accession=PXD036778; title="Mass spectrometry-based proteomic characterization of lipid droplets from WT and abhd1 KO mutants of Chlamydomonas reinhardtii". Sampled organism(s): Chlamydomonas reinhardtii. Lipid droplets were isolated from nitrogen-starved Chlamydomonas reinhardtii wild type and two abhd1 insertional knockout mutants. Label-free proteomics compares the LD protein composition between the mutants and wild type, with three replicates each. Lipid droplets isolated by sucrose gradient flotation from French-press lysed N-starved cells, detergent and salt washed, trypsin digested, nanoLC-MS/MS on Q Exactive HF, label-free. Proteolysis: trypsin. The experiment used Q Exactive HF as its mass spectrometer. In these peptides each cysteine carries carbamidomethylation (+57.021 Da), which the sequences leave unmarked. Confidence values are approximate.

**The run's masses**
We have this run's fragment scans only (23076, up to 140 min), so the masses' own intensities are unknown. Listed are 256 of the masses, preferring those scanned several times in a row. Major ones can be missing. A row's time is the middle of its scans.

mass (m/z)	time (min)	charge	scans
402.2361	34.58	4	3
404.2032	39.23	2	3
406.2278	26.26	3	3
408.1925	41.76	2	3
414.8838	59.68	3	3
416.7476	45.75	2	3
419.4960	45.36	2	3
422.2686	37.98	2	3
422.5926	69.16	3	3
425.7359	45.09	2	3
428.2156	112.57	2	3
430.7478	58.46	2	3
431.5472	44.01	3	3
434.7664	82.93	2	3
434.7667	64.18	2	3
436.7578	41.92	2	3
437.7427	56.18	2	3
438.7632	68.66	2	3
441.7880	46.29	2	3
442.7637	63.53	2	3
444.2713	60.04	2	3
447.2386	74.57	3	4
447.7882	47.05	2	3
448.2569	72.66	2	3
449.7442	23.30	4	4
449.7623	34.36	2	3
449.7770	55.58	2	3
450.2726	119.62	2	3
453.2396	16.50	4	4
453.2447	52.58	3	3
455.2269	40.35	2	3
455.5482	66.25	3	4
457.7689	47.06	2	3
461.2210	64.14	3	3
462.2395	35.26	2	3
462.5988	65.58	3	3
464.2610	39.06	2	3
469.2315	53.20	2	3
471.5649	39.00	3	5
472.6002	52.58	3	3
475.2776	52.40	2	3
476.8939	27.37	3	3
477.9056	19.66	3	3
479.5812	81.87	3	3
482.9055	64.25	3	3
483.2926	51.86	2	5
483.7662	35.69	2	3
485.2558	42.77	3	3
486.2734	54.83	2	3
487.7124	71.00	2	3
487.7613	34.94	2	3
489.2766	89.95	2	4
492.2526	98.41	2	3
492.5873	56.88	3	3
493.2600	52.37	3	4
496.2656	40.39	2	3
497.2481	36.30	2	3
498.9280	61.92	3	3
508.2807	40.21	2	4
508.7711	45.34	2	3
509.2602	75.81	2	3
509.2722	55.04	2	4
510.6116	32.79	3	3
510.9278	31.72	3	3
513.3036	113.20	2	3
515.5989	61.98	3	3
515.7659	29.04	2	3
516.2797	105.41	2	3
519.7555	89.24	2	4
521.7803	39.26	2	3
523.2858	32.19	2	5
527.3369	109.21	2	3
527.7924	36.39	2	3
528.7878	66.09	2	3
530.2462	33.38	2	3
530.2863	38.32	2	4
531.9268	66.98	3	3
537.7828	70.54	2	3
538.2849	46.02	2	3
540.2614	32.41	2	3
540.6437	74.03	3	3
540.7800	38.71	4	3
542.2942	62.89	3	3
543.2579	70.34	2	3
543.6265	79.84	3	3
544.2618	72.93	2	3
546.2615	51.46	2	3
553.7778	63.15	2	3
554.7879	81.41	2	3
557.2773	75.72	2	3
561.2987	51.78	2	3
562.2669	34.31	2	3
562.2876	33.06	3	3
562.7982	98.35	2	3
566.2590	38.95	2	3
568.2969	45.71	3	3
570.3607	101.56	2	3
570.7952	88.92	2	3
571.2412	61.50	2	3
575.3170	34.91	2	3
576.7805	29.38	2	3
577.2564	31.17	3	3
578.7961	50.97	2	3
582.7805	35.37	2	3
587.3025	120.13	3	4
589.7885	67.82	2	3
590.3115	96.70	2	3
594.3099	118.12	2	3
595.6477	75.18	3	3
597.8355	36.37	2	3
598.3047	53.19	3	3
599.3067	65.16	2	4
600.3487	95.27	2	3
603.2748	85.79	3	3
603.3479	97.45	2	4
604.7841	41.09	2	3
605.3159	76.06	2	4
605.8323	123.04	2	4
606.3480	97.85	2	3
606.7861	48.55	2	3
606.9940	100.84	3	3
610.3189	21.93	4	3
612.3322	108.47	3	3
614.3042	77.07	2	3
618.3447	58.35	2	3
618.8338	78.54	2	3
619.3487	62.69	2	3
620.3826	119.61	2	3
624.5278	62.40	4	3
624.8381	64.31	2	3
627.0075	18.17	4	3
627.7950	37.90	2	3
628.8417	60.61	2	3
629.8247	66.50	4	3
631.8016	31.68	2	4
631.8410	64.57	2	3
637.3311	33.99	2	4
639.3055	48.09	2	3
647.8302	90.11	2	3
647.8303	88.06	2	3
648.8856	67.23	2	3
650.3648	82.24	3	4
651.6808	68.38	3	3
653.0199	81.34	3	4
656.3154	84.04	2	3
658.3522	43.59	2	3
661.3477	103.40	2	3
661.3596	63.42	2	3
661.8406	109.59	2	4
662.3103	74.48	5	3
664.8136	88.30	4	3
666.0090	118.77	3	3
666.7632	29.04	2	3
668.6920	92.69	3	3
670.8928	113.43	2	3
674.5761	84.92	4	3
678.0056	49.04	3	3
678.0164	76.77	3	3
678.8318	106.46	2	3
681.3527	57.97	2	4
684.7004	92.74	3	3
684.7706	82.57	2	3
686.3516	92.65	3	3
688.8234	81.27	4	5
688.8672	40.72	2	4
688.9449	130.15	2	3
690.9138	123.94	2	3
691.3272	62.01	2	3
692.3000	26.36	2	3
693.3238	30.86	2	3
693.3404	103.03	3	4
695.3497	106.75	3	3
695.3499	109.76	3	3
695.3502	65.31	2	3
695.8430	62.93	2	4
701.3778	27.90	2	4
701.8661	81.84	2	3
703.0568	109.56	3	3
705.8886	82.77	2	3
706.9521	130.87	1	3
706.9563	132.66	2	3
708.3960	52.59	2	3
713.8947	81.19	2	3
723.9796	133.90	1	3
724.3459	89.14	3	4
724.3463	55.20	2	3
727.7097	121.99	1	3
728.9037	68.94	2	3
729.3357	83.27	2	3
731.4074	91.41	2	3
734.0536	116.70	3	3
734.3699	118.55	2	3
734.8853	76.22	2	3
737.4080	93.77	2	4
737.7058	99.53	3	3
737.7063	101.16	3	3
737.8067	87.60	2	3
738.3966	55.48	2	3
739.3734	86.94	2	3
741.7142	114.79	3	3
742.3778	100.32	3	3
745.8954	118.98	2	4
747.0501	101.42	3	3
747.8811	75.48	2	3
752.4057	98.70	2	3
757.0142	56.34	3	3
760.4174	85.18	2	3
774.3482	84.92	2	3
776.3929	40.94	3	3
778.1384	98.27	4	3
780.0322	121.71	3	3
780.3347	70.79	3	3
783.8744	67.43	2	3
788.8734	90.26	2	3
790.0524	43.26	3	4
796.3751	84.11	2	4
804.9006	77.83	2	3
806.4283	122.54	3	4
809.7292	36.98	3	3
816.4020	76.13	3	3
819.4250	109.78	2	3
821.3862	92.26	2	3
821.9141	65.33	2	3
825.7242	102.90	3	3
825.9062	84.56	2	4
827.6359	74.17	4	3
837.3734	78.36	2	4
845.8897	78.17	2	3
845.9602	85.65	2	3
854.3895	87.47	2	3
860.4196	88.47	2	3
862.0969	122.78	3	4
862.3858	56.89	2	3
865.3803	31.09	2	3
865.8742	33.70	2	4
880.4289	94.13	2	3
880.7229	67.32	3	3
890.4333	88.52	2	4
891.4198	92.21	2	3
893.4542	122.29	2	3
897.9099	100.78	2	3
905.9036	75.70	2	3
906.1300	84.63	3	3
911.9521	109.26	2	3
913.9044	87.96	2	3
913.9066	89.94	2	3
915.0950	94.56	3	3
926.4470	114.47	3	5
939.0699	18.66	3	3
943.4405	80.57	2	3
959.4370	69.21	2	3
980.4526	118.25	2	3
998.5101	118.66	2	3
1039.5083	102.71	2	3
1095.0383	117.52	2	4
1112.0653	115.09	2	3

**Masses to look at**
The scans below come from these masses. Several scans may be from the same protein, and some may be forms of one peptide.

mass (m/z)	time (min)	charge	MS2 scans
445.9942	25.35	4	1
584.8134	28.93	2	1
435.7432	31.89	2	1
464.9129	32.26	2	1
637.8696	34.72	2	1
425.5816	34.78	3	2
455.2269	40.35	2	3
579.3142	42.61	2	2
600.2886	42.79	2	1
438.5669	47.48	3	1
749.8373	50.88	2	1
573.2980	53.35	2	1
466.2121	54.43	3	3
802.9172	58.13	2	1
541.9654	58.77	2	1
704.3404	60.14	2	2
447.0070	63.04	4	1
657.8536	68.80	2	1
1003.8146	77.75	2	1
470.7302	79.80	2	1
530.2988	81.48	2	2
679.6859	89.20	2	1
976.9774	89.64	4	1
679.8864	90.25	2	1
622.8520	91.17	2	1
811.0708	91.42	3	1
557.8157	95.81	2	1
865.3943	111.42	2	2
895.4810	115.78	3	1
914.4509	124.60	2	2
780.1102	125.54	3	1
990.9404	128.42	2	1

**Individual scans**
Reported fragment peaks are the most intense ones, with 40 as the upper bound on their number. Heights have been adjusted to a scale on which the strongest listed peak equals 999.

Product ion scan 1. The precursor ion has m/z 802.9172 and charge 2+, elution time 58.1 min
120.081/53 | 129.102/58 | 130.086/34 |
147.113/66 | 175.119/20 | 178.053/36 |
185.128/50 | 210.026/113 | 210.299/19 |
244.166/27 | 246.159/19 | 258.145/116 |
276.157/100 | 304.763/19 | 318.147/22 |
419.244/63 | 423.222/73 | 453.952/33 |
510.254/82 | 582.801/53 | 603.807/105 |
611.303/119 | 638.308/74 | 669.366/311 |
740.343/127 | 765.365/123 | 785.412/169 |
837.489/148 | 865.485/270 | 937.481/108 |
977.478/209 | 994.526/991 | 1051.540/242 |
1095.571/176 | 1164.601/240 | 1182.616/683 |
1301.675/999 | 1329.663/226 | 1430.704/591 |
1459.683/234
Assigned peaks: 147.113 is y1 +K, 276.157 is y2 +E, 423.222 is y3 +F, 510.254 is y4 +S, 611.303 is y5 +T, 740.343 is y6 +E, 603.807 is y10(2+), 185.128 is b2 +IA, 669.366 is b6, 865.485 is b8 +PV, 994.526 is b9 +E, 1095.571 is b10 +T, 1182.616 is b11 +S, 1329.663 is b12 +F, 129.102 is y1-H2O, 130.086 is y1-NH3, 258.145 is y2-H2O, 1164.601 is b11-H2O, 582.801 is b11-H2O(2+), 837.489 is a8, 1301.675 is a12, 120.081 is F immonium
Candidates, best first: {"IAVDRNPVETSFEK": "99%"}
From: Photosystem I P700 chlorophyll a apoprotein A1 (psaA, P12154)

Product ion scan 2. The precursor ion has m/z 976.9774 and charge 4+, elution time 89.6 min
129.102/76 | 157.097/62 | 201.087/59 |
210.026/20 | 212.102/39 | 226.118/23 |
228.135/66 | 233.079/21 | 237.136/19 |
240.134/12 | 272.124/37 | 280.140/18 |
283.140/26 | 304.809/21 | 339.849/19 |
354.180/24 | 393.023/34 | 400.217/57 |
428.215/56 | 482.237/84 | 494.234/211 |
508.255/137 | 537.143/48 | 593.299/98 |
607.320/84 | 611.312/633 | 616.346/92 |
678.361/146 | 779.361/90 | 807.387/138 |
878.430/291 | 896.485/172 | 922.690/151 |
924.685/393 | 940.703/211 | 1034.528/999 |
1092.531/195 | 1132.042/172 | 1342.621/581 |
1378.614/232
Assigned peaks: 400.217 is y4, 611.312 is y7 +PGG, 1092.531 is y11, 779.361 is y21(3+), 157.097 is b2 +GV, 228.135 is b3 +A, 428.215 is b5 +EA, 1034.528 is b11, 129.102 is a2, 212.102 is internal-GGP, 226.118 is internal-PAG, 272.124 is internal-AEA, 280.140 is internal-AAH, 283.140 is internal-QPG, 482.237 is internal-PQQQ, 494.234 is internal-PGGPNA
Candidates, best first: {"GVAEAVEAAHVPAGGPVGFETHESEQQKPQQQPGGPNAV": "60%"}
From: Adenine/guanine permease AZG1 (CHLRE_06g260700v5, A0A2K3DMN4), if the peptide is right

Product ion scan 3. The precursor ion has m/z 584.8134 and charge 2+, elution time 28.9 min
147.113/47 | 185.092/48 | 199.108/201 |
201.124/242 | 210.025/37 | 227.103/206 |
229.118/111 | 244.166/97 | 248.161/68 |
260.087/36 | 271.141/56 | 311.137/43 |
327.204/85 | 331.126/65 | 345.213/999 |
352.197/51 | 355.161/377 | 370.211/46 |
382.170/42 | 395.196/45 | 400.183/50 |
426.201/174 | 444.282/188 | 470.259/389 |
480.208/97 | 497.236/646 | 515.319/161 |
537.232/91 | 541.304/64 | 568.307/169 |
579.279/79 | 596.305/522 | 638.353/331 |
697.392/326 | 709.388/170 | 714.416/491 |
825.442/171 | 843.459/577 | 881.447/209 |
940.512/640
Assigned peaks: 147.113 is y1 +K, 248.161 is y2 +T, 345.213 is y3 +P, 444.282 is y4 +V, 515.319 is y5 +A, 714.416 is y7 +QA, 843.459 is y8 +E, 940.512 is y9 +P, 229.118 is b2 +VE, 327.204 is y3-H2O, 697.392 is y7-NH3, 825.442 is y8-H2O, 201.124 is a2, 199.108 is internal-PT, 227.103 is internal-EP, 271.141 is internal-QAA, 355.161 is internal-PEQ, 370.211 is internal-QAAV, 400.183 is internal-EQAA, 426.201 is internal-PEQA, 497.236 is internal-PEQAA, 596.305 is internal-PEQAAV
Candidates, best first: {"VEPEQAAVPTK": "99%"}
From: Mitochondrial pyruvate carrier (CHLRE_02g113100v5, A8I311)

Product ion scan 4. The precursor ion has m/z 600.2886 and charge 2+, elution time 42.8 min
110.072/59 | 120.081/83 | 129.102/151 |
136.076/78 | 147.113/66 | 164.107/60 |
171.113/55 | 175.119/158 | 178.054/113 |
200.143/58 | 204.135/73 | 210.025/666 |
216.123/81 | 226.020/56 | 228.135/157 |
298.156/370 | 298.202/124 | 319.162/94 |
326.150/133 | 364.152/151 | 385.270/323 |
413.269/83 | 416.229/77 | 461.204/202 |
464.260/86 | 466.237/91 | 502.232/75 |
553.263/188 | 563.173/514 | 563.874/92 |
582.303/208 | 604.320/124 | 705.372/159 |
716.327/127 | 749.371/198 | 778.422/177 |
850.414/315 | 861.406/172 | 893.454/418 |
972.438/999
Assigned peaks: 147.113 is y1 +K, 204.135 is y2 +G, 319.162 is y3 +D, 553.263 is y5 +SF, 716.327 is y6 +Y, 972.438 is y9 +AGQ, 228.135 is b2 +VQ, 129.102 is y1-H2O, 120.081 is F immonium, 136.076 is Y immonium
Candidates, best first: {"VQAGQYSFDGK": "99%"}
From: Calcium-dependent protein kinase (CHLRE_13g571700v5, A8HSJ3)

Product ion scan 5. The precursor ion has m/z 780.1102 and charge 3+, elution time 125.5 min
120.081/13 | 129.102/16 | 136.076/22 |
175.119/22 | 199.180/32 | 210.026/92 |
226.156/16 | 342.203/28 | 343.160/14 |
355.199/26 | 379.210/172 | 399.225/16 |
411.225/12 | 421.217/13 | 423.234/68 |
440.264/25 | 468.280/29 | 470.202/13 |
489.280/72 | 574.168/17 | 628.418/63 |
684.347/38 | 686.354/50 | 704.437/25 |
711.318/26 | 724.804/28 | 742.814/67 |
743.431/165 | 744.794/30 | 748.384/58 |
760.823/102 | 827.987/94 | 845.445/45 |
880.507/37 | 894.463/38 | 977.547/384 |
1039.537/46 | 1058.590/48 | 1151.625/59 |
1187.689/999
Assigned peaks: 175.119 is y1 +R, 628.418 is y5, 743.431 is y6 +D, 880.507 is y7 +H, 977.547 is y8 +P, 489.280 is y8(2+), 1187.689 is y10 +PL, 827.987 is y14(2+), 342.203 is b3 +LLD, 684.347 is b7, 1151.625 is b11, 199.180 is a2, 226.156 is internal-PK, 343.160 is internal-DAGV, 355.199 is internal-PKE, 468.280 is internal-PKEI
Candidates, best first: {"LLDAGVDPKEIPLPHDLLLNR": "90%"}
From: Photosystem I P700 chlorophyll a apoprotein A1 (psaA, P12154)

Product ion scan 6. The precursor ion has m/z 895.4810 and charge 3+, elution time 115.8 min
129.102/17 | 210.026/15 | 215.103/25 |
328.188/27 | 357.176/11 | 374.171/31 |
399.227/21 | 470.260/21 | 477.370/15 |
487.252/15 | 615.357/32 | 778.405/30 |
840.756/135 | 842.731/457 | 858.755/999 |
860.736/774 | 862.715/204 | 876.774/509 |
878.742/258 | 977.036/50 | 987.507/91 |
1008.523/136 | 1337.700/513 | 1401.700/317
Assigned peaks: 987.507 is y8, 1401.700 is y12, 1008.523 is y17(2+), 215.103 is b2 +DV, 328.188 is b3 +L, 399.227 is b4 +A, 470.260 is b5 +A, 1337.700 is y12-CH4SO
Candidates, best first: {"DVLAAAKPEFLKPM[Oxidation]AVLEQEEIAR": "90%"}
From: Adenine/guanine permease AZG1 (CHLRE_06g260700v5, A0A2K3DMN4)

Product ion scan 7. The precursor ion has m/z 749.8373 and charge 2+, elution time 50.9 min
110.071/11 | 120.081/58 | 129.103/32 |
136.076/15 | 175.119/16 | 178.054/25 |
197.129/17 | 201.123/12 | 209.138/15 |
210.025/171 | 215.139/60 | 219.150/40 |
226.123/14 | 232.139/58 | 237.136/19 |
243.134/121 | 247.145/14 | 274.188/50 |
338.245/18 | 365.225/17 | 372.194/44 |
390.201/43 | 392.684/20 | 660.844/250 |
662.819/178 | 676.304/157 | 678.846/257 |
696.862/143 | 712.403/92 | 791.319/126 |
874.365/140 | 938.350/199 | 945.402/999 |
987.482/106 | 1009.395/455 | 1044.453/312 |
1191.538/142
Assigned peaks: 175.119 is y1 +R, 232.139 is y2 +G, 676.304 is y6, 791.319 is y7 +D, 938.350 is y8 +M[Oxidation], 1009.395 is y9 +A, 243.134 is b2 +EL, 390.201 is b3 +F, 874.365 is y8-CH4SO, 945.402 is y9-CH4SO, 1191.538 is y11-CH4SO, 372.194 is b3-H2O, 215.139 is a2, 120.081 is F immonium
Candidates, best first: {"ELFVAM[Oxidation]DTNNDGR with an M+1 precursor": "99%"}
From: Calcium-dependent protein kinase (CHLRE_13g571700v5, A8HSJ3)

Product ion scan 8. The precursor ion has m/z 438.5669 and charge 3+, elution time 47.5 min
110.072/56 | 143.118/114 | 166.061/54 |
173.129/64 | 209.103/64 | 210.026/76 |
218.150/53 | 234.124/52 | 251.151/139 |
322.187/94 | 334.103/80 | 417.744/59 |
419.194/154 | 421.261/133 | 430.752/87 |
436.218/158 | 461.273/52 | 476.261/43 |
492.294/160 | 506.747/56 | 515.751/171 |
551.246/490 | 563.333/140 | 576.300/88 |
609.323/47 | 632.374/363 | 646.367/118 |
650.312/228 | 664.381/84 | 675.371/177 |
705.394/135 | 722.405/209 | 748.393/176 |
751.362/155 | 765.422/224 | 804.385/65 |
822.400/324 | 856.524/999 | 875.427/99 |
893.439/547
Assigned peaks: 218.150 is y2 +AK, 436.218 is y3 +W[Dioxidation], 551.246 is y4 +D, 650.312 is y5 +V, 751.362 is y6 +T, 822.400 is y7 +A, 893.439 is y8 +A, 515.751 is y9(2+) +H, 421.261 is b4, 492.294 is b5 +A, 563.333 is b6 +A, 664.381 is b7 +T, 419.194 is y3-NH3, 804.385 is y7-H2O, 875.427 is y8-H2O, 506.747 is y9-H2O(2+), 646.367 is b7-H2O, 143.118 is a2, 209.103 is internal-HA, 251.151 is internal-IH, 322.187 is internal-IHA, 334.103 is internal-DW[Dioxidation], 110.072 is H immonium
Candidates, best first: {"AVIHAATVDW[Dioxidation]AK": "90%"}
From: Uncharacterized protein (CHLRE_16g685400v5, A8ISA5)

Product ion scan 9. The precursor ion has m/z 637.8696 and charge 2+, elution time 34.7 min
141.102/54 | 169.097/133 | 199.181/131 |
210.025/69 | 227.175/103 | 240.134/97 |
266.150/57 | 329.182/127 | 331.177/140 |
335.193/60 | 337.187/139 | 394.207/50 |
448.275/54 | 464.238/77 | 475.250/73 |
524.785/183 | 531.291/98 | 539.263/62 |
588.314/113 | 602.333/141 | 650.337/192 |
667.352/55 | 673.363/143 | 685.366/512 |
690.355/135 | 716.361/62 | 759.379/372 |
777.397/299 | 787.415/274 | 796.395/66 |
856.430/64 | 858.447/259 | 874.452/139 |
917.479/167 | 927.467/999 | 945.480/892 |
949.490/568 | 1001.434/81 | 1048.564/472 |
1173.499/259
Assigned peaks: 335.193 is y3 +TSK, 448.275 is y4 +L, 650.337 is y6 +SD, 949.490 is y9 +GNK, 475.250 is y9(2+), 1048.564 is y10 +V, 524.785 is y10(2+), 227.175 is b2 +LL, 199.181 is a2
Candidates, best first: {"LLVGNKSDLTSK": "90%"}
From: GTP-binding protein YPTC1 (YPTC1, Q39571)
Further peaks fit a co-eluting peptide: APPPPAAAGGASPAAA, charge 2, m/z 637.33; its peaks: 169.097 is b2, 266.150 is b3, 329.182 is y4, 531.291 is b6, 602.333 is b7, 673.363 is b8, 858.447 is b11, 945.480 is b12

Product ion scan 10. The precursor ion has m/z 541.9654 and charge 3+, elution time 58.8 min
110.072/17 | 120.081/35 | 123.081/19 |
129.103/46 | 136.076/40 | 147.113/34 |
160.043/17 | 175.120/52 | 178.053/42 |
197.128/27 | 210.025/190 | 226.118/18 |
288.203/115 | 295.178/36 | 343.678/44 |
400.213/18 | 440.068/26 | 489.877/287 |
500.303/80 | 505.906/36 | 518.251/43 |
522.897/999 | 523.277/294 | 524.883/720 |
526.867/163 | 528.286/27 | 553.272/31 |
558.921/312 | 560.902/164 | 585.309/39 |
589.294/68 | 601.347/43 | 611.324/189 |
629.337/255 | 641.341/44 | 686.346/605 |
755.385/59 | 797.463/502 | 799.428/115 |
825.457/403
Assigned peaks: 175.120 is y1 +R, 288.203 is y2 +L, 518.251 is y4 +DD, 589.294 is y5 +A, 686.346 is y6 +P, 343.678 is y6(2+), 799.428 is y7 +L, 400.213 is y7(2+), 528.286 is b5, 629.337 is b6 +T, 825.457 is b8 +PV, 611.324 is b12(2+), 797.463 is a8
Candidates, best first: {"RTVNGTPVLPADDLR": "99%"}
From: Uncharacterized protein (CHLRE_16g685400v5, A8ISA5)

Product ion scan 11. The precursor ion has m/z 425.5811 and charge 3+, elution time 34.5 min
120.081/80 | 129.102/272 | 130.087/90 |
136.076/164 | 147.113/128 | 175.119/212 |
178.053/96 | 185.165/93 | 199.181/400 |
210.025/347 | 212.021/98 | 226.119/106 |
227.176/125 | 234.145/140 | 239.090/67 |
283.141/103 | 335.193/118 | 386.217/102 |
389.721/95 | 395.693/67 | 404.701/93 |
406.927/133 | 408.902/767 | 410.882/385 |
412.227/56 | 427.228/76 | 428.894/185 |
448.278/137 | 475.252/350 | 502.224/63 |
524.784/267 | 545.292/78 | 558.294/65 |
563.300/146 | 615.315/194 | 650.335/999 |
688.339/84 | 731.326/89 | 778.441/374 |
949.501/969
The same neutral mass as scan 9, in a different charge state and at about the same time. Shared peaks include scan 9's b2, y3, y4, y6, y9, y9(2+) and y10(2+).
Assigned peaks: 147.113 is y1 +K, 234.145 is y2 +S, 335.193 is y3 +T, 448.278 is y4 +L, 563.300 is y5 +D, 650.335 is y6 +S, 778.441 is y7 +K, 389.721 is y7(2+), 949.501 is y9 +GN, 475.252 is y9(2+), 524.784 is y10(2+) +V, 227.176 is b2 +LL, 129.102 is y1-H2O, 130.087 is y1-NH3, 545.292 is y5-H2O, 199.181 is a2
Candidates, best first: {"LLVGNKSDLTSK": "99%"}
From: GTP-binding protein YPTC1 (YPTC1, Q39571)

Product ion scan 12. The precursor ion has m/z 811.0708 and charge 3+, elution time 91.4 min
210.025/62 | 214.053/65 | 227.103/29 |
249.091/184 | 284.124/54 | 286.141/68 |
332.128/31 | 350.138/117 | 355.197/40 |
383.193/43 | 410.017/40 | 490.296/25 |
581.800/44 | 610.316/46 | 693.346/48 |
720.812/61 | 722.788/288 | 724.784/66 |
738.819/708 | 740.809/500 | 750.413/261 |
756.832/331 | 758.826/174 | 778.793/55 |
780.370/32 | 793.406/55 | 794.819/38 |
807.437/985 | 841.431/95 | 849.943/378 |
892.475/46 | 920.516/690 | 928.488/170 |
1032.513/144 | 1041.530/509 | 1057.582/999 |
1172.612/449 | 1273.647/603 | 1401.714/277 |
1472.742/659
Assigned peaks: 490.296 is y4, 750.413 is y6 +PY, 807.437 is y7 +G, 920.516 is y8 +L, 1057.582 is y9 +H, 1172.612 is y10 +N[Deamidated], 1273.647 is y11 +T, 1401.714 is y12 +Q, 1472.742 is y13 +A, 793.406 is y14(2+) +I, 928.488 is y18(2+), 1041.530 is y20(2+) +PE, 249.091 is b2 +TM[Oxidation], 350.138 is b3 +T, 841.431 is y16-H2O(2+), 1032.513 is y20-H2O(2+), 286.141 is b3-CH4SO, 332.128 is b3-H2O, 383.193 is b4-CH4SO, 227.103 is internal-PE, 284.124 is internal-PEG
Candidates, best first: {"TM[Oxidation]TPEGVGGIAQTN[Deamidated]HLGPYTLTR": "98%"}
From: Uncharacterized protein (CHLRE_16g685400v5, A8ISA5)

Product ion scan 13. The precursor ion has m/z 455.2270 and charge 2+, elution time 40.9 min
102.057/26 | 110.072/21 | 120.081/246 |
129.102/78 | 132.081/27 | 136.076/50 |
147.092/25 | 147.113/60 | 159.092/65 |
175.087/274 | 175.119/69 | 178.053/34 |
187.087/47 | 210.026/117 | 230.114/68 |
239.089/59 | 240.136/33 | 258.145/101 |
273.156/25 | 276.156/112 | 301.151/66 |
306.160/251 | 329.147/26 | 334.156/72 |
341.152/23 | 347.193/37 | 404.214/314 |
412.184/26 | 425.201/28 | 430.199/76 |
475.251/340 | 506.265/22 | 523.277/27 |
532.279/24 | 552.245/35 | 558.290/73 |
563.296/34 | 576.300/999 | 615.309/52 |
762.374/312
Assigned peaks: 147.113 is y1 +K, 276.156 is y2 +E, 347.193 is y3 +A, 404.214 is y4 +G, 475.251 is y5 +A, 576.300 is y6 +T, 762.374 is y7 +W, 334.156 is b2 +FW, 129.102 is y1-H2O, 258.145 is y2-H2O, 558.290 is y6-H2O, 306.160 is a2, 230.114 is internal-TAG, 301.151 is internal-TAGA, 329.147 is internal-AGAE, 120.081 is F immonium, 159.092 is W immonium
Candidates, best first: {"FWTAGAEK": "99%"}
From: Chlorophyll a-b binding protein, chloroplastic (CHLRE_12g508750v5, A8IKC8)

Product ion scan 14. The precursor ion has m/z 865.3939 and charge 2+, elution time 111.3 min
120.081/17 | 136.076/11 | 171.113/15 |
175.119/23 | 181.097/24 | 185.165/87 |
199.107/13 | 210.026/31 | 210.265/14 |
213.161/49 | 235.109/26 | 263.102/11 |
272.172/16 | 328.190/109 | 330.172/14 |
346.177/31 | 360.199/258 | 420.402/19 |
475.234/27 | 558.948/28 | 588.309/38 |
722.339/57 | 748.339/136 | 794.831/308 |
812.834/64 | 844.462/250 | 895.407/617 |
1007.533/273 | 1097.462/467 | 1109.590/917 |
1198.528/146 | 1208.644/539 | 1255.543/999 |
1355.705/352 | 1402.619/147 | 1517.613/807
Assigned peaks: 175.119 is y1 +R, 360.199 is y3 +GQ, 475.234 is y4 +D, 588.309 is y5 +L, 748.339 is y6 +C, 895.407 is y7 +F, 1097.462 is y9 +SD, 1198.528 is y10 +T, 1402.619 is y12 +FG, 1517.613 is y13 +D, 213.161 is b2 +VI, 328.190 is b3 +D, 1255.543 is b11, 185.165 is a2, 235.109 is internal-DF-CO, 263.102 is internal-DF, 120.081 is F immonium
Candidates, best first: {"VIDFGTSDFCLDGQR": "99%"}
From: Calcium-dependent protein kinase (CHLRE_13g571700v5, A8HSJ3)

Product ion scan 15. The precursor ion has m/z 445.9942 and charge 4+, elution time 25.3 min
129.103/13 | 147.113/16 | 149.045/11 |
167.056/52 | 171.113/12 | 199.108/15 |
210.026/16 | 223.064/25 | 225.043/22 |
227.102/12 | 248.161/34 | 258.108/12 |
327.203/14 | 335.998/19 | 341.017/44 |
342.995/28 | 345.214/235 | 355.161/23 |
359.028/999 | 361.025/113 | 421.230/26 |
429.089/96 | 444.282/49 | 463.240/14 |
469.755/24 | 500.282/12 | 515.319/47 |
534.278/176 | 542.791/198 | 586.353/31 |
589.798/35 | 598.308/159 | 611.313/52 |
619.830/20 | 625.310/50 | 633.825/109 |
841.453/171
Against scan 3, the neutral mass is about 612.34 Da heavier. Recurring here: scan 3's y1, y2, y3, y4 and y5. Shifted by that mass: that scan's b2 to 841.453 (b8 here).
Assigned peaks: 147.113 is y1 +K, 248.161 is y2 +T, 345.214 is y3 +P, 444.282 is y4 +V, 515.319 is y5 +A, 586.353 is y6 +A, 258.108 is b3 +AAD, 841.453 is b8, 421.230 is b8(2+), 469.755 is b9(2+) +P, 534.278 is b10(2+) +E, 598.308 is b11(2+) +Q, 633.825 is b12(2+) +A, 129.103 is y1-H2O, 327.203 is y3-H2O, 589.798 is b11-NH3(2+), 625.310 is b12-NH3(2+), 355.161 is internal-PEQ
Candidates, best first: {"AADAKRVEPEQAAVPTK": "99%"}
From: Mitochondrial pyruvate carrier (CHLRE_02g113100v5, A8I311)

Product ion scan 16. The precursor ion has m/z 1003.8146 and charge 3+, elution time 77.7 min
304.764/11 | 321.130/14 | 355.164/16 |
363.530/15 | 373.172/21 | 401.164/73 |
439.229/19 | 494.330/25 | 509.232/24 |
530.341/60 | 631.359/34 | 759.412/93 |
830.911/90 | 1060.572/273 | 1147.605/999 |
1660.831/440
Assigned peaks: 530.341 is y4, 759.412 is y6 +ND, 1060.572 is y9 +STI, 1147.605 is y10 +S, 373.172 is b3 +[Acetyl]-SKD, 355.164 is b3-H2O, 401.164 is internal-PTSD
Candidates, best first: {"[Acetyl]-SKDEASTSASQQSPTSDISSTINDVKQR": "60%"}
From: Uncharacterized protein (CHLRE_10g444800v5, A8IHW6), if the peptide is right

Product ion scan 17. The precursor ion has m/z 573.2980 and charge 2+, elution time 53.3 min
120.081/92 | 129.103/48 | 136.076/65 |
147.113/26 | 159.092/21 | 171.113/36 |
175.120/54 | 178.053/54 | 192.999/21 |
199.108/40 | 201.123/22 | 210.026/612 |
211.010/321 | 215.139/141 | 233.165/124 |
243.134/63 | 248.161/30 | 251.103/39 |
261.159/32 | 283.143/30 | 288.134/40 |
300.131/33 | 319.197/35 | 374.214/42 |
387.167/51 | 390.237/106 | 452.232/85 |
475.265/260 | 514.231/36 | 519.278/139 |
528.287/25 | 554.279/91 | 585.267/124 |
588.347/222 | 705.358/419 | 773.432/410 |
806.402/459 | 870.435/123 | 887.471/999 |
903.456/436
Assigned peaks: 147.113 is y1 +K, 248.161 is y2 +T, 319.197 is y3 +A, 390.237 is y4 +A, 519.278 is y5 +E, 705.358 is y6 +W, 806.402 is y7 +T, 903.456 is y8 +P, 452.232 is y8(2+), 243.134 is b2 +LE, 129.103 is y1-H2O, 215.139 is a2, 387.167 is internal-WEA, 514.231 is internal-EPTW, 585.267 is internal-PTWEA, 159.092 is W immonium
Candidates, best first: {"LEPTWEAATK": "99%"}
From: Thioredoxin domain-containing protein (CHLRE_02g104350v5, A0A2K3E2I4)

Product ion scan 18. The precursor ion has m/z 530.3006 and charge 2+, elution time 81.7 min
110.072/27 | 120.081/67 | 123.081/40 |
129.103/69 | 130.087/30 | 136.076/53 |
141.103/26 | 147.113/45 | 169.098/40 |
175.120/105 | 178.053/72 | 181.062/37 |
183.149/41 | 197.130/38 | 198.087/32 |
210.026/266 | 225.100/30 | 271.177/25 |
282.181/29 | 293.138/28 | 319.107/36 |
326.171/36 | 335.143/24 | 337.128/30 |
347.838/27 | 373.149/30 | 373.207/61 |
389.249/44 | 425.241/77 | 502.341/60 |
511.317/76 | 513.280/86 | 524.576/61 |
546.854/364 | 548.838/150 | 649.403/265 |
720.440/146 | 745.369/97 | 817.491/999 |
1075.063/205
Assigned peaks: 175.120 is y1 +R, 389.249 is y3 +TL, 502.341 is y4 +L, 649.403 is y5 +F, 720.440 is y6 +A, 817.491 is y7 +P, 271.177 is y2-NH3, 225.100 is b2-H2O, 141.103 is internal-PA-CO, 169.098 is internal-PA, 120.081 is F immonium
Candidates, best first: {"QNPAFLTLR": "99%"}
From: Prohibitin (CHLRE_02g088000v5, A8I8V6)

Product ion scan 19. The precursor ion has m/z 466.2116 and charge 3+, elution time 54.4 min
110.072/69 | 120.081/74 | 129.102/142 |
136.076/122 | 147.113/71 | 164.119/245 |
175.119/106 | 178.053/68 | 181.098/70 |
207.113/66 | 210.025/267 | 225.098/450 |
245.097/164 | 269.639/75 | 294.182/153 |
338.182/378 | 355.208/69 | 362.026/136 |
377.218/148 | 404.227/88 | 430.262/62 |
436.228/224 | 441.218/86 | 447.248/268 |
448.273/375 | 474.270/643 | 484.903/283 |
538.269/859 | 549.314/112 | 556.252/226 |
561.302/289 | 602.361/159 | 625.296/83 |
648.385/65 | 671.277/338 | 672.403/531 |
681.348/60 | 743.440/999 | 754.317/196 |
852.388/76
Assigned peaks: 147.113 is y1 +K, 294.182 is y2 +F, 441.218 is y3 +M[Oxidation], 538.269 is y4 +P, 269.639 is y4(2+), 625.296 is y5 +S, 225.098 is b2 +SH, 338.182 is b3 +I, 556.252 is b4 +W[Dioxidation], 671.277 is b5 +D, 129.102 is y1-H2O, 377.218 is y3-CH4SO, 474.270 is y4-CH4SO, 561.302 is y5-CH4SO, 754.317 is b6-H2O, 110.072 is H immonium, 120.081 is F immonium
Candidates, best first: {"SHIW[Dioxidation]DTSPM[Oxidation]FK": "90%"}
From: Uncharacterized protein (CHLRE_16g685400v5, A8ISA5)

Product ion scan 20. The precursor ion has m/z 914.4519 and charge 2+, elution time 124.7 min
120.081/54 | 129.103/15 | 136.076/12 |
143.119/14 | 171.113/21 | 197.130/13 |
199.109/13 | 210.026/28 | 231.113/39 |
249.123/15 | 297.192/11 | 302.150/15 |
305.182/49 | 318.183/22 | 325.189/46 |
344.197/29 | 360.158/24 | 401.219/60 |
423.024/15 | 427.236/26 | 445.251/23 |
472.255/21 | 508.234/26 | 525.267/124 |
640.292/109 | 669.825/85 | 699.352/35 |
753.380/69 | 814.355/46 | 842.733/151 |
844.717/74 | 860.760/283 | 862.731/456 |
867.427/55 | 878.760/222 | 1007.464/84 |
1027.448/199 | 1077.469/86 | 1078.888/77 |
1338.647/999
Assigned peaks: 305.182 is y3 +TGK, 525.267 is y5 +GY, 640.292 is y6 +D, 753.380 is y7 +L, 867.427 is y8 +N, 1027.448 is y9 +C, 1338.647 is y12 +PTL, 669.825 is y12(2+), 171.113 is b2 +GL, 318.183 is b3 +F, 129.103 is y1-H2O, 508.234 is y5-NH3, 401.219 is b4-H2O, 472.255 is b5-H2O, 143.119 is a2, 199.109 is internal-PT, 231.113 is internal-FT-H2O, 249.123 is internal-FT, 699.352 is internal-PTLCNL, 120.081 is F immonium, 136.076 is Y immonium
Candidates, best first: {"GLFTAPTLCNLDGYTGK": "99%"}
From: Uncharacterized protein (CHLRE_16g685400v5, A8ISA5)

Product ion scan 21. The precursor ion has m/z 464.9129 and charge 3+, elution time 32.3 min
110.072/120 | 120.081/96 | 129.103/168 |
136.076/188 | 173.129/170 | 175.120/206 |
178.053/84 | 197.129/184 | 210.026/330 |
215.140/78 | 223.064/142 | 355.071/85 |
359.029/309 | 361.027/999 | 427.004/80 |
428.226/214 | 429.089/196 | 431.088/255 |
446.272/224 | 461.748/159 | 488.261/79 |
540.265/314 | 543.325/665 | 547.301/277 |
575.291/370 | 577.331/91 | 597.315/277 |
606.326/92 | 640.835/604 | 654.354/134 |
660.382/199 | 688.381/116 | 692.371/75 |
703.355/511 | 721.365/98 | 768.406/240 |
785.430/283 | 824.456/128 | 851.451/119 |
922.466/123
Assigned peaks: 175.120 is y1 +R, 446.272 is y4 +GTL, 543.325 is y5 +P, 785.430 is y7 +NQ, 461.748 is y8(2+) +H, 654.354 is y6-NH3, 768.406 is y7-NH3, 215.140 is a2, 110.072 is H immonium
Candidates, best first: {"ELEVHNQPGTLR": "90%"}
From: DUF7906 domain-containing protein (CHLRE_10g463300v5, A0A2K3DC25)

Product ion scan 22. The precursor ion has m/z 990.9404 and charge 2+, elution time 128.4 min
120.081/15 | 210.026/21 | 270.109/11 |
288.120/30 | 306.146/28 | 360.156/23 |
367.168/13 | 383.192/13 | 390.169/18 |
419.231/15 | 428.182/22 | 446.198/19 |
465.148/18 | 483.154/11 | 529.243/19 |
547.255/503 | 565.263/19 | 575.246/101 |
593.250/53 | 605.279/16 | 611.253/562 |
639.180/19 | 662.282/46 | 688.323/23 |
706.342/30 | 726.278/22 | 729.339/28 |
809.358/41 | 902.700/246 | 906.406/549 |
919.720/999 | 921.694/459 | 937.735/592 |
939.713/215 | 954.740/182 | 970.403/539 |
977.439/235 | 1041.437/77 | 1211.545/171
Assigned peaks: 367.168 is y3 +GM[Dioxidation]K, 611.253 is y5 +PM[Oxidation], 726.278 is y6 +D, 970.403 is y8 +PF, 1041.437 is y9 +A, 288.120 is b3 +TGE, 593.250 is b6 +TGF, 706.342 is b7 +L, 547.255 is y5-CH4SO, 662.282 is y6-CH4SO, 906.406 is y8-CH4SO, 977.439 is y9-CH4SO, 1211.545 is y11-CH4SO, 270.109 is b3-H2O, 428.182 is b5-H2O, 575.246 is b6-H2O, 688.323 is b7-H2O, 565.263 is a6, 306.146 is internal-TGF, 360.156 is internal-PFD, 419.231 is internal-TGFL, 465.148 is internal-PM[Oxidation]GM[Dioxidation], 120.081 is F immonium
Candidates, best first: {"TGETGFLSFAPFDPM[Oxidation]GM[Dioxidation]K": "35%"}
From: Chlorophyll a-b binding protein, chloroplastic (CHLRE_12g508750v5, A8IKC8), if the peptide is right

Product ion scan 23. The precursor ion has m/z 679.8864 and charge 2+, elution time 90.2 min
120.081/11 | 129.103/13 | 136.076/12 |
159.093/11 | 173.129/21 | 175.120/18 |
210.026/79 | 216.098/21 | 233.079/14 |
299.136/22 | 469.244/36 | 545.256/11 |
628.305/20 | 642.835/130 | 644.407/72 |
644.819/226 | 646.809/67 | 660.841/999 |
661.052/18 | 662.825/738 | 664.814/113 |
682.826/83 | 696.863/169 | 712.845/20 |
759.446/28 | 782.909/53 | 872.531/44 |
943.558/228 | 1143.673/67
Assigned peaks: 175.120 is y1 +R, 644.407 is y6, 759.446 is y7 +D, 872.531 is y8 +L, 943.558 is y9 +A, 1143.673 is y11 +TV, 216.098 is b2 +SQ, 299.136 is b3-H2O, 469.244 is b5-H2O
Candidates, best first: {"SQTVALDSGVLLR": "99%"}
From: DUF7906 domain-containing protein (CHLRE_10g463300v5, A0A2K3DC25)

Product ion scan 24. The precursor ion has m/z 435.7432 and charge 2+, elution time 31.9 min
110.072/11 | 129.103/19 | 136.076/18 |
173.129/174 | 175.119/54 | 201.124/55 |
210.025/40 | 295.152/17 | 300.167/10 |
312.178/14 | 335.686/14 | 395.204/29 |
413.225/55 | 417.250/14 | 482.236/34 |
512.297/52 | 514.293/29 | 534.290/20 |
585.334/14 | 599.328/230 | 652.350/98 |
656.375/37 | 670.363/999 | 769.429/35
Assigned peaks: 175.119 is y1 +R, 312.178 is y2 +H, 413.225 is y3 +T, 512.297 is y4 +V, 599.328 is y5 +S, 300.167 is y5(2+), 670.363 is y6 +A, 335.686 is y6(2+), 769.429 is y7 +V, 201.124 is b2 +TV, 295.152 is y2-NH3, 652.350 is y6-H2O, 173.129 is a2, 110.072 is H immonium
Candidates, best first: {"TVASVTHR": "99%"}
From: Uncharacterized protein (CHLRE_16g685400v5, A8ISA5)

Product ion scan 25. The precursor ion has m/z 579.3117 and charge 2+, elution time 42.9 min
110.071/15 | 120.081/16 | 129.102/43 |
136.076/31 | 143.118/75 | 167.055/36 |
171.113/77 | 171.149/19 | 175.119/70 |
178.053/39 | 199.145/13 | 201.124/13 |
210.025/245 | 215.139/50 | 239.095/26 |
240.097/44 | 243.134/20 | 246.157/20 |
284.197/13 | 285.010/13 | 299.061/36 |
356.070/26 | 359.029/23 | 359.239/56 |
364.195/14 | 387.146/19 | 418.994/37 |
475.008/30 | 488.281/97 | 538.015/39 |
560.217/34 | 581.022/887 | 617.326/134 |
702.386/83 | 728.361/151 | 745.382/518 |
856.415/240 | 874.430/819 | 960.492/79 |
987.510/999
Assigned peaks: 175.119 is y1 +R, 246.157 is y2 +A, 359.239 is y3 +I, 488.281 is y4 +E, 617.326 is y5 +E, 745.382 is y6 +Q, 874.430 is y7 +E, 987.510 is y8 +L, 171.113 is b2 +AV, 284.197 is b3 +L, 728.361 is y6-NH3, 364.195 is y6-H2O(2+), 856.415 is y7-H2O, 143.118 is a2, 215.139 is internal-LE-CO, 243.134 is internal-LE
Candidates, best first: {"AVLEQEEIAR": "99%"}
From: Adenine/guanine permease AZG1 (CHLRE_06g260700v5, A0A2K3DMN4)

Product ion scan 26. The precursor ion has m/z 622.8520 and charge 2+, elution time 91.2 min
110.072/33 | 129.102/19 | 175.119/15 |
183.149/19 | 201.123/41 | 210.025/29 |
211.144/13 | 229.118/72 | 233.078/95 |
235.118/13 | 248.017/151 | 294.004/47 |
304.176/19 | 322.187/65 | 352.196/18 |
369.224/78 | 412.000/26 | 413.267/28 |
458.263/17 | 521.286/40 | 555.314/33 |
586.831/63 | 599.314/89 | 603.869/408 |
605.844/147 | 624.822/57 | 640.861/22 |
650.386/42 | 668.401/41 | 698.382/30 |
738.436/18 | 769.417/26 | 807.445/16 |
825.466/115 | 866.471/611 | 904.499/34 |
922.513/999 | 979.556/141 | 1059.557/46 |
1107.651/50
Assigned peaks: 175.119 is y1 +R, 738.436 is y6, 825.466 is y7 +S, 922.513 is y8 +P, 1059.557 is y9 +H, 322.187 is b3 +IAH, 807.445 is y7-H2O, 904.499 is y8-H2O, 521.286 is y9-H2O(2+), 304.176 is b3-H2O, 110.072 is H immonium
Candidates, best first: {"IAHPSFFVGLR with an M+1 precursor": "99%"}
From: Squalene monooxygenase (CHLRE_17g734644v5, A0A2K3CR99)

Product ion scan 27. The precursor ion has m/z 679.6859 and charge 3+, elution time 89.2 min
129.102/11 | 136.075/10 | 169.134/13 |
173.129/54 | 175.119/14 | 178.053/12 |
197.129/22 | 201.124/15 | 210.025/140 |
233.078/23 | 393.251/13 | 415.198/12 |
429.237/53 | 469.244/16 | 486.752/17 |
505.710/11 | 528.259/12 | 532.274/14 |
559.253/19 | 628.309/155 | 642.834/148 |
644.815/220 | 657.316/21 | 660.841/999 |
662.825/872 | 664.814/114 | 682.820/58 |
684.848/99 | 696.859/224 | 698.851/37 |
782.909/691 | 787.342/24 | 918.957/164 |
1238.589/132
Assigned peaks: 175.119 is y1 +R, 429.237 is y6(2+), 486.752 is y7(2+) +D, 628.309 is y10(2+) +PAD, 684.848 is y11(2+) +L, 782.909 is y13(2+) +PV, 918.957 is y16(2+) +NGT, 201.124 is b2 +TV, 1238.589 is y10-NH3, 173.129 is a2, 136.075 is Y immonium
Candidates, best first: {"TVNGTPVLPADDLRYYSR": "90%"}
From: Uncharacterized protein (CHLRE_16g685400v5, A8ISA5)

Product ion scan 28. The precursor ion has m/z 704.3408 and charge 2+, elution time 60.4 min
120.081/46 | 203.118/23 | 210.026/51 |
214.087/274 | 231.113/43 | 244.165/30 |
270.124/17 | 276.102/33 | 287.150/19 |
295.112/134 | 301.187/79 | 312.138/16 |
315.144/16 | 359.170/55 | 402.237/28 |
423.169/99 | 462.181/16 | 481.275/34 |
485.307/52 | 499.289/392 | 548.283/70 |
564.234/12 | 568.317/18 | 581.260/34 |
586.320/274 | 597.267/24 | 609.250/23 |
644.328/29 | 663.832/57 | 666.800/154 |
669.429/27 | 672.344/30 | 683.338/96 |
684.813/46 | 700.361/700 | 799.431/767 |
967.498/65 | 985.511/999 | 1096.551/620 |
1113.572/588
Assigned peaks: 244.165 is y2 +PK, 301.187 is y3 +G, 402.237 is y4 +T, 499.289 is y5 +P, 586.320 is y6 +S, 700.361 is y7 +N, 799.431 is y8 +V, 985.511 is y9 +W, 1113.572 is y10 +Q, 295.112 is b2 +FM[Oxidation], 423.169 is b3 +Q, 609.250 is b4 +W, 481.275 is y5-H2O, 683.338 is y7-NH3, 967.498 is y9-H2O, 1096.551 is y10-NH3, 548.283 is y10-H2O(2+), 231.113 is b2-CH4SO, 359.170 is b3-CH4SO, 672.344 is prec-CH4SO(2+), 276.102 is internal-M[Oxidation]Q, 287.150 is internal-QW-CO, 315.144 is internal-QW, 462.181 is internal-M[Oxidation]QW, 120.081 is F immonium
Candidates, best first: {"FM[Oxidation]QWVNSPTGPK": "99%"}
From: Mitochondrial pyruvate carrier (CHLRE_02g113100v5, A8I311)

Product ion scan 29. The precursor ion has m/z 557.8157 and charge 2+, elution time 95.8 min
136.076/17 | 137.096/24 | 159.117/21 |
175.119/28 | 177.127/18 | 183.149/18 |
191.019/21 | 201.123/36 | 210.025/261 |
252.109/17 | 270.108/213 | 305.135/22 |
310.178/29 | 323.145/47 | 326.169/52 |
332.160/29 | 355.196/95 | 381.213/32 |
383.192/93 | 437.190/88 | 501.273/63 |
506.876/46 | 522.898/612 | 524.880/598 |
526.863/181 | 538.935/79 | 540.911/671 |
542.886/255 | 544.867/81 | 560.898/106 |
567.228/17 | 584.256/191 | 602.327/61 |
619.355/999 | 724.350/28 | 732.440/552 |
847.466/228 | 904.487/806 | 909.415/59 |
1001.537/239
Assigned peaks: 175.119 is y1 +R, 619.355 is y5, 310.178 is y5(2+), 732.440 is y6 +L, 847.466 is y7 +D, 904.487 is y8 +G, 1001.537 is y9 +P, 501.273 is y9(2+), 383.192 is b4, 602.327 is y5-NH3, 183.149 is a2, 355.196 is a4, 270.108 is internal-PGD, 326.169 is internal-DLP, 332.160 is internal-PAY, 136.076 is Y immonium
Candidates, best first: {"LPGDLPAYLR": "99%"}
From: Squalene monooxygenase (CHLRE_17g734644v5, A0A2K3CR99)

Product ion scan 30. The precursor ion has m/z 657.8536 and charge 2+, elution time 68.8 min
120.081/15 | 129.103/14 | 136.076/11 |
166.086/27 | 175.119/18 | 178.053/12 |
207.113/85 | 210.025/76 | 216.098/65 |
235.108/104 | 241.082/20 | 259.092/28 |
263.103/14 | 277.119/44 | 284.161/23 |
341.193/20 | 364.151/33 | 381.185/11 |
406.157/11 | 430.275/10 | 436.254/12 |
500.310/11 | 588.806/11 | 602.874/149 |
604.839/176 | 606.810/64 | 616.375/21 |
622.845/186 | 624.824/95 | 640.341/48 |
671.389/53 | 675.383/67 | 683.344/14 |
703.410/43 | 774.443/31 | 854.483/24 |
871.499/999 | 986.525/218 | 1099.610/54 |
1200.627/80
Assigned peaks: 175.119 is y1 +R, 616.375 is y5, 703.410 is y6 +S, 774.443 is y7 +A, 871.499 is y8 +P, 436.254 is y8(2+), 986.525 is y9 +D, 1099.610 is y10 +I, 216.098 is b2 +TN
Candidates, best first: {"TNIDPASTNILR": "99%"}
From: Uncharacterized protein (CHLRE_03g145507v5, A8J311)

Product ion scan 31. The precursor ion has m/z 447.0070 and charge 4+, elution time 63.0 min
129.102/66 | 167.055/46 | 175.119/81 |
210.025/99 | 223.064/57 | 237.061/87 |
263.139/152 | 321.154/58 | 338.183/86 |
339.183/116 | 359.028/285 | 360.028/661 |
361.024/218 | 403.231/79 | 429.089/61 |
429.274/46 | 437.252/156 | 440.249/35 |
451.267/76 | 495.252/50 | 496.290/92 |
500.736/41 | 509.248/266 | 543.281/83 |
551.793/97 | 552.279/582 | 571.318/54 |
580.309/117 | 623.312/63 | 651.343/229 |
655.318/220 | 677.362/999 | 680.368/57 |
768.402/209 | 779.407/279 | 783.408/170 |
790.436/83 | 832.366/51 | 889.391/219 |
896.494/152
Assigned peaks: 175.119 is y1 +R, 338.183 is y2 +Y, 451.267 is y3 +I, 580.309 is y4 +E, 677.362 is y5 +P, 339.183 is y5(2+), 321.154 is y2-NH3
Candidates, best first: {"VLTRPNADKLPEIYR": "90%"}
From: Prohibitin (CHLRE_02g088000v5, A8I8V6)

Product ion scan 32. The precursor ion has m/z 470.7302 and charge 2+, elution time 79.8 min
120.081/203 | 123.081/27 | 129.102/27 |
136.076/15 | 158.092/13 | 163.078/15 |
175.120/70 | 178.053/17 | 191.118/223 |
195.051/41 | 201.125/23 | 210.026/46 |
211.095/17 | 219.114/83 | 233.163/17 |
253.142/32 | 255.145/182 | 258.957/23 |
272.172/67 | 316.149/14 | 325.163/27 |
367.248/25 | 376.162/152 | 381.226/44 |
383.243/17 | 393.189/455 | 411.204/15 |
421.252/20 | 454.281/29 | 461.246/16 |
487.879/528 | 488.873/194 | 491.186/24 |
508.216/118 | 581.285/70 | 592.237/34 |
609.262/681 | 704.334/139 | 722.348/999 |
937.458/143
Assigned peaks: 175.120 is y1 +R, 393.189 is y2 +W[Dioxidation], 508.216 is y3 +D, 609.262 is y4 +T, 722.348 is y5 +L, 219.114 is b2 +AF, 158.092 is y1-NH3, 376.162 is y2-NH3, 491.186 is y3-NH3, 592.237 is y4-NH3, 704.334 is y5-H2O, 191.118 is a2, 120.081 is F immonium
Candidates, best first: {"AFLTDW[Dioxidation]R": "90%"}
From: Uncharacterized protein (CHLRE_16g685400v5, A8ISA5)

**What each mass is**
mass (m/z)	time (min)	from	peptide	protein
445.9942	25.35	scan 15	AADAKRVEPEQAAVPTK	Mitochondrial pyruvate carrier (A8I311)
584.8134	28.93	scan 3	VEPEQAAVPTK	Mitochondrial pyruvate carrier (A8I311)
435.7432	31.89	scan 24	TVASVTHR	Uncharacterized protein (A8ISA5)
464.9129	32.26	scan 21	ELEVHNQPGTLR	DUF7906 domain-containing protein (A0A2K3DC25)
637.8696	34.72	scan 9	LLVGNKSDLTSK	YPTC1
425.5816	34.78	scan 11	LLVGNKSDLTSK	YPTC1
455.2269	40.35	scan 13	FWTAGAEK	Chlorophyll a-b binding protein, chloroplastic (A8IKC8)
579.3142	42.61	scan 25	AVLEQEEIAR	Adenine/guanine permease AZG1 (A0A2K3DMN4)
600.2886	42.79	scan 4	VQAGQYSFDGK	Calcium-dependent protein kinase (A8HSJ3)
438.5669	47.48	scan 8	AVIHAATVDW[Dioxidation]AK	Uncharacterized protein (A8ISA5)
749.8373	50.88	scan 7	ELFVAM[Oxidation]DTNNDGR with an M+1 precursor	Calcium-dependent protein kinase (A8HSJ3)
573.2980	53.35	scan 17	LEPTWEAATK	Thioredoxin domain-containing protein (A0A2K3E2I4)
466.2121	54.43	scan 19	SHIW[Dioxidation]DTSPM[Oxidation]FK	Uncharacterized protein (A8ISA5)
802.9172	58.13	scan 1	IAVDRNPVETSFEK	psaA
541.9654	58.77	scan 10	RTVNGTPVLPADDLR	Uncharacterized protein (A8ISA5)
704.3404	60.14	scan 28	FM[Oxidation]QWVNSPTGPK	Mitochondrial pyruvate carrier (A8I311)
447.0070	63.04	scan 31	VLTRPNADKLPEIYR	Prohibitin (A8I8V6)
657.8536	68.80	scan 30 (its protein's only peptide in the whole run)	TNIDPASTNILR	Uncharacterized protein (A8J311) (rests on one peptide)
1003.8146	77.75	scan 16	[Acetyl]-SKDEASTSASQQSPTSDISSTINDVKQR (uncertain)	Uncharacterized protein (A8IHW6), if the peptide is right
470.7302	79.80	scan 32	AFLTDW[Dioxidation]R	Uncharacterized protein (A8ISA5)
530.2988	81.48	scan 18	QNPAFLTLR	Prohibitin (A8I8V6)
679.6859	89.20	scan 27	TVNGTPVLPADDLRYYSR	Uncharacterized protein (A8ISA5)
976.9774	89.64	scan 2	GVAEAVEAAHVPAGGPVGFETHESEQQKPQQQPGGPNAV (uncertain)	Adenine/guanine permease AZG1 (A0A2K3DMN4), if the peptide is right
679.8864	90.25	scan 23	SQTVALDSGVLLR	DUF7906 domain-containing protein (A0A2K3DC25)
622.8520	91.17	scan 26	IAHPSFFVGLR with an M+1 precursor	Squalene monooxygenase (A0A2K3CR99)
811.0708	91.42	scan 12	TM[Oxidation]TPEGVGGIAQTN[Deamidated]HLGPYTLTR	Uncharacterized protein (A8ISA5)
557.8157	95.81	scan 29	LPGDLPAYLR	Squalene monooxygenase (A0A2K3CR99)
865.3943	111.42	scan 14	VIDFGTSDFCLDGQR	Calcium-dependent protein kinase (A8HSJ3)
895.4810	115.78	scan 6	DVLAAAKPEFLKPM[Oxidation]AVLEQEEIAR	Adenine/guanine permease AZG1 (A0A2K3DMN4)
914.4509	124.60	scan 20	GLFTAPTLCNLDGYTGK	Uncharacterized protein (A8ISA5)
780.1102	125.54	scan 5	LLDAGVDPKEIPLPHDLLLNR	psaA
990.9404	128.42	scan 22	TGETGFLSFAPFDPM[Oxidation]GM[Dioxidation]K (only a guess)	Chlorophyll a-b binding protein, chloroplastic (A8IKC8), if the peptide is right

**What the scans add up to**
- Scans 1 and 5: 2 peptides of Photosystem I P700 chlorophyll a apoprotein A1 (psaA, P12154). These scans cover residues 15-28 and 227-247 of its 751 residues.
- Scans 3, 15 and 28: 3 peptides of Mitochondrial pyruvate carrier (CHLRE_02g113100v5, A8I311). These scans cover residues 5-16 and 100-116 of its 116 residues.
- Scans 4, 7 and 14: 3 peptides of Calcium-dependent protein kinase (CHLRE_13g571700v5, A8HSJ3). These scans cover residues 209-223, 278-288 and 374-386 of its 504 residues.
- Scans 6 and 25: 2 peptides of Adenine/guanine permease AZG1 (CHLRE_06g260700v5, A0A2K3DMN4). These scans cover residues 567-590 of its 668 residues. Scan 2 may belong here too.
- Scans 8, 10, 12, 19, 20, 24, 27 and 32: 8 peptides of Uncharacterized protein (CHLRE_16g685400v5, A8ISA5). These scans cover residues 104-126, 141-148, 157-163, 202-212, 233-244 and 247-282 of its 355 residues.
- Scans 18 and 31: 2 peptides of Prohibitin (CHLRE_02g088000v5, A8I8V6). These scans cover residues 104-118 and 240-248 of its 307 residues.
- Scans 21 and 23: 2 peptides of DUF7906 domain-containing protein (CHLRE_10g463300v5, A0A2K3DC25). These scans cover residues 341-352 and 493-505 of its 1012 residues.
- Scans 26 and 29: 2 peptides of Squalene monooxygenase (CHLRE_17g734644v5, A0A2K3CR99). These scans cover residues 220-230 and 273-282 of its 523 residues.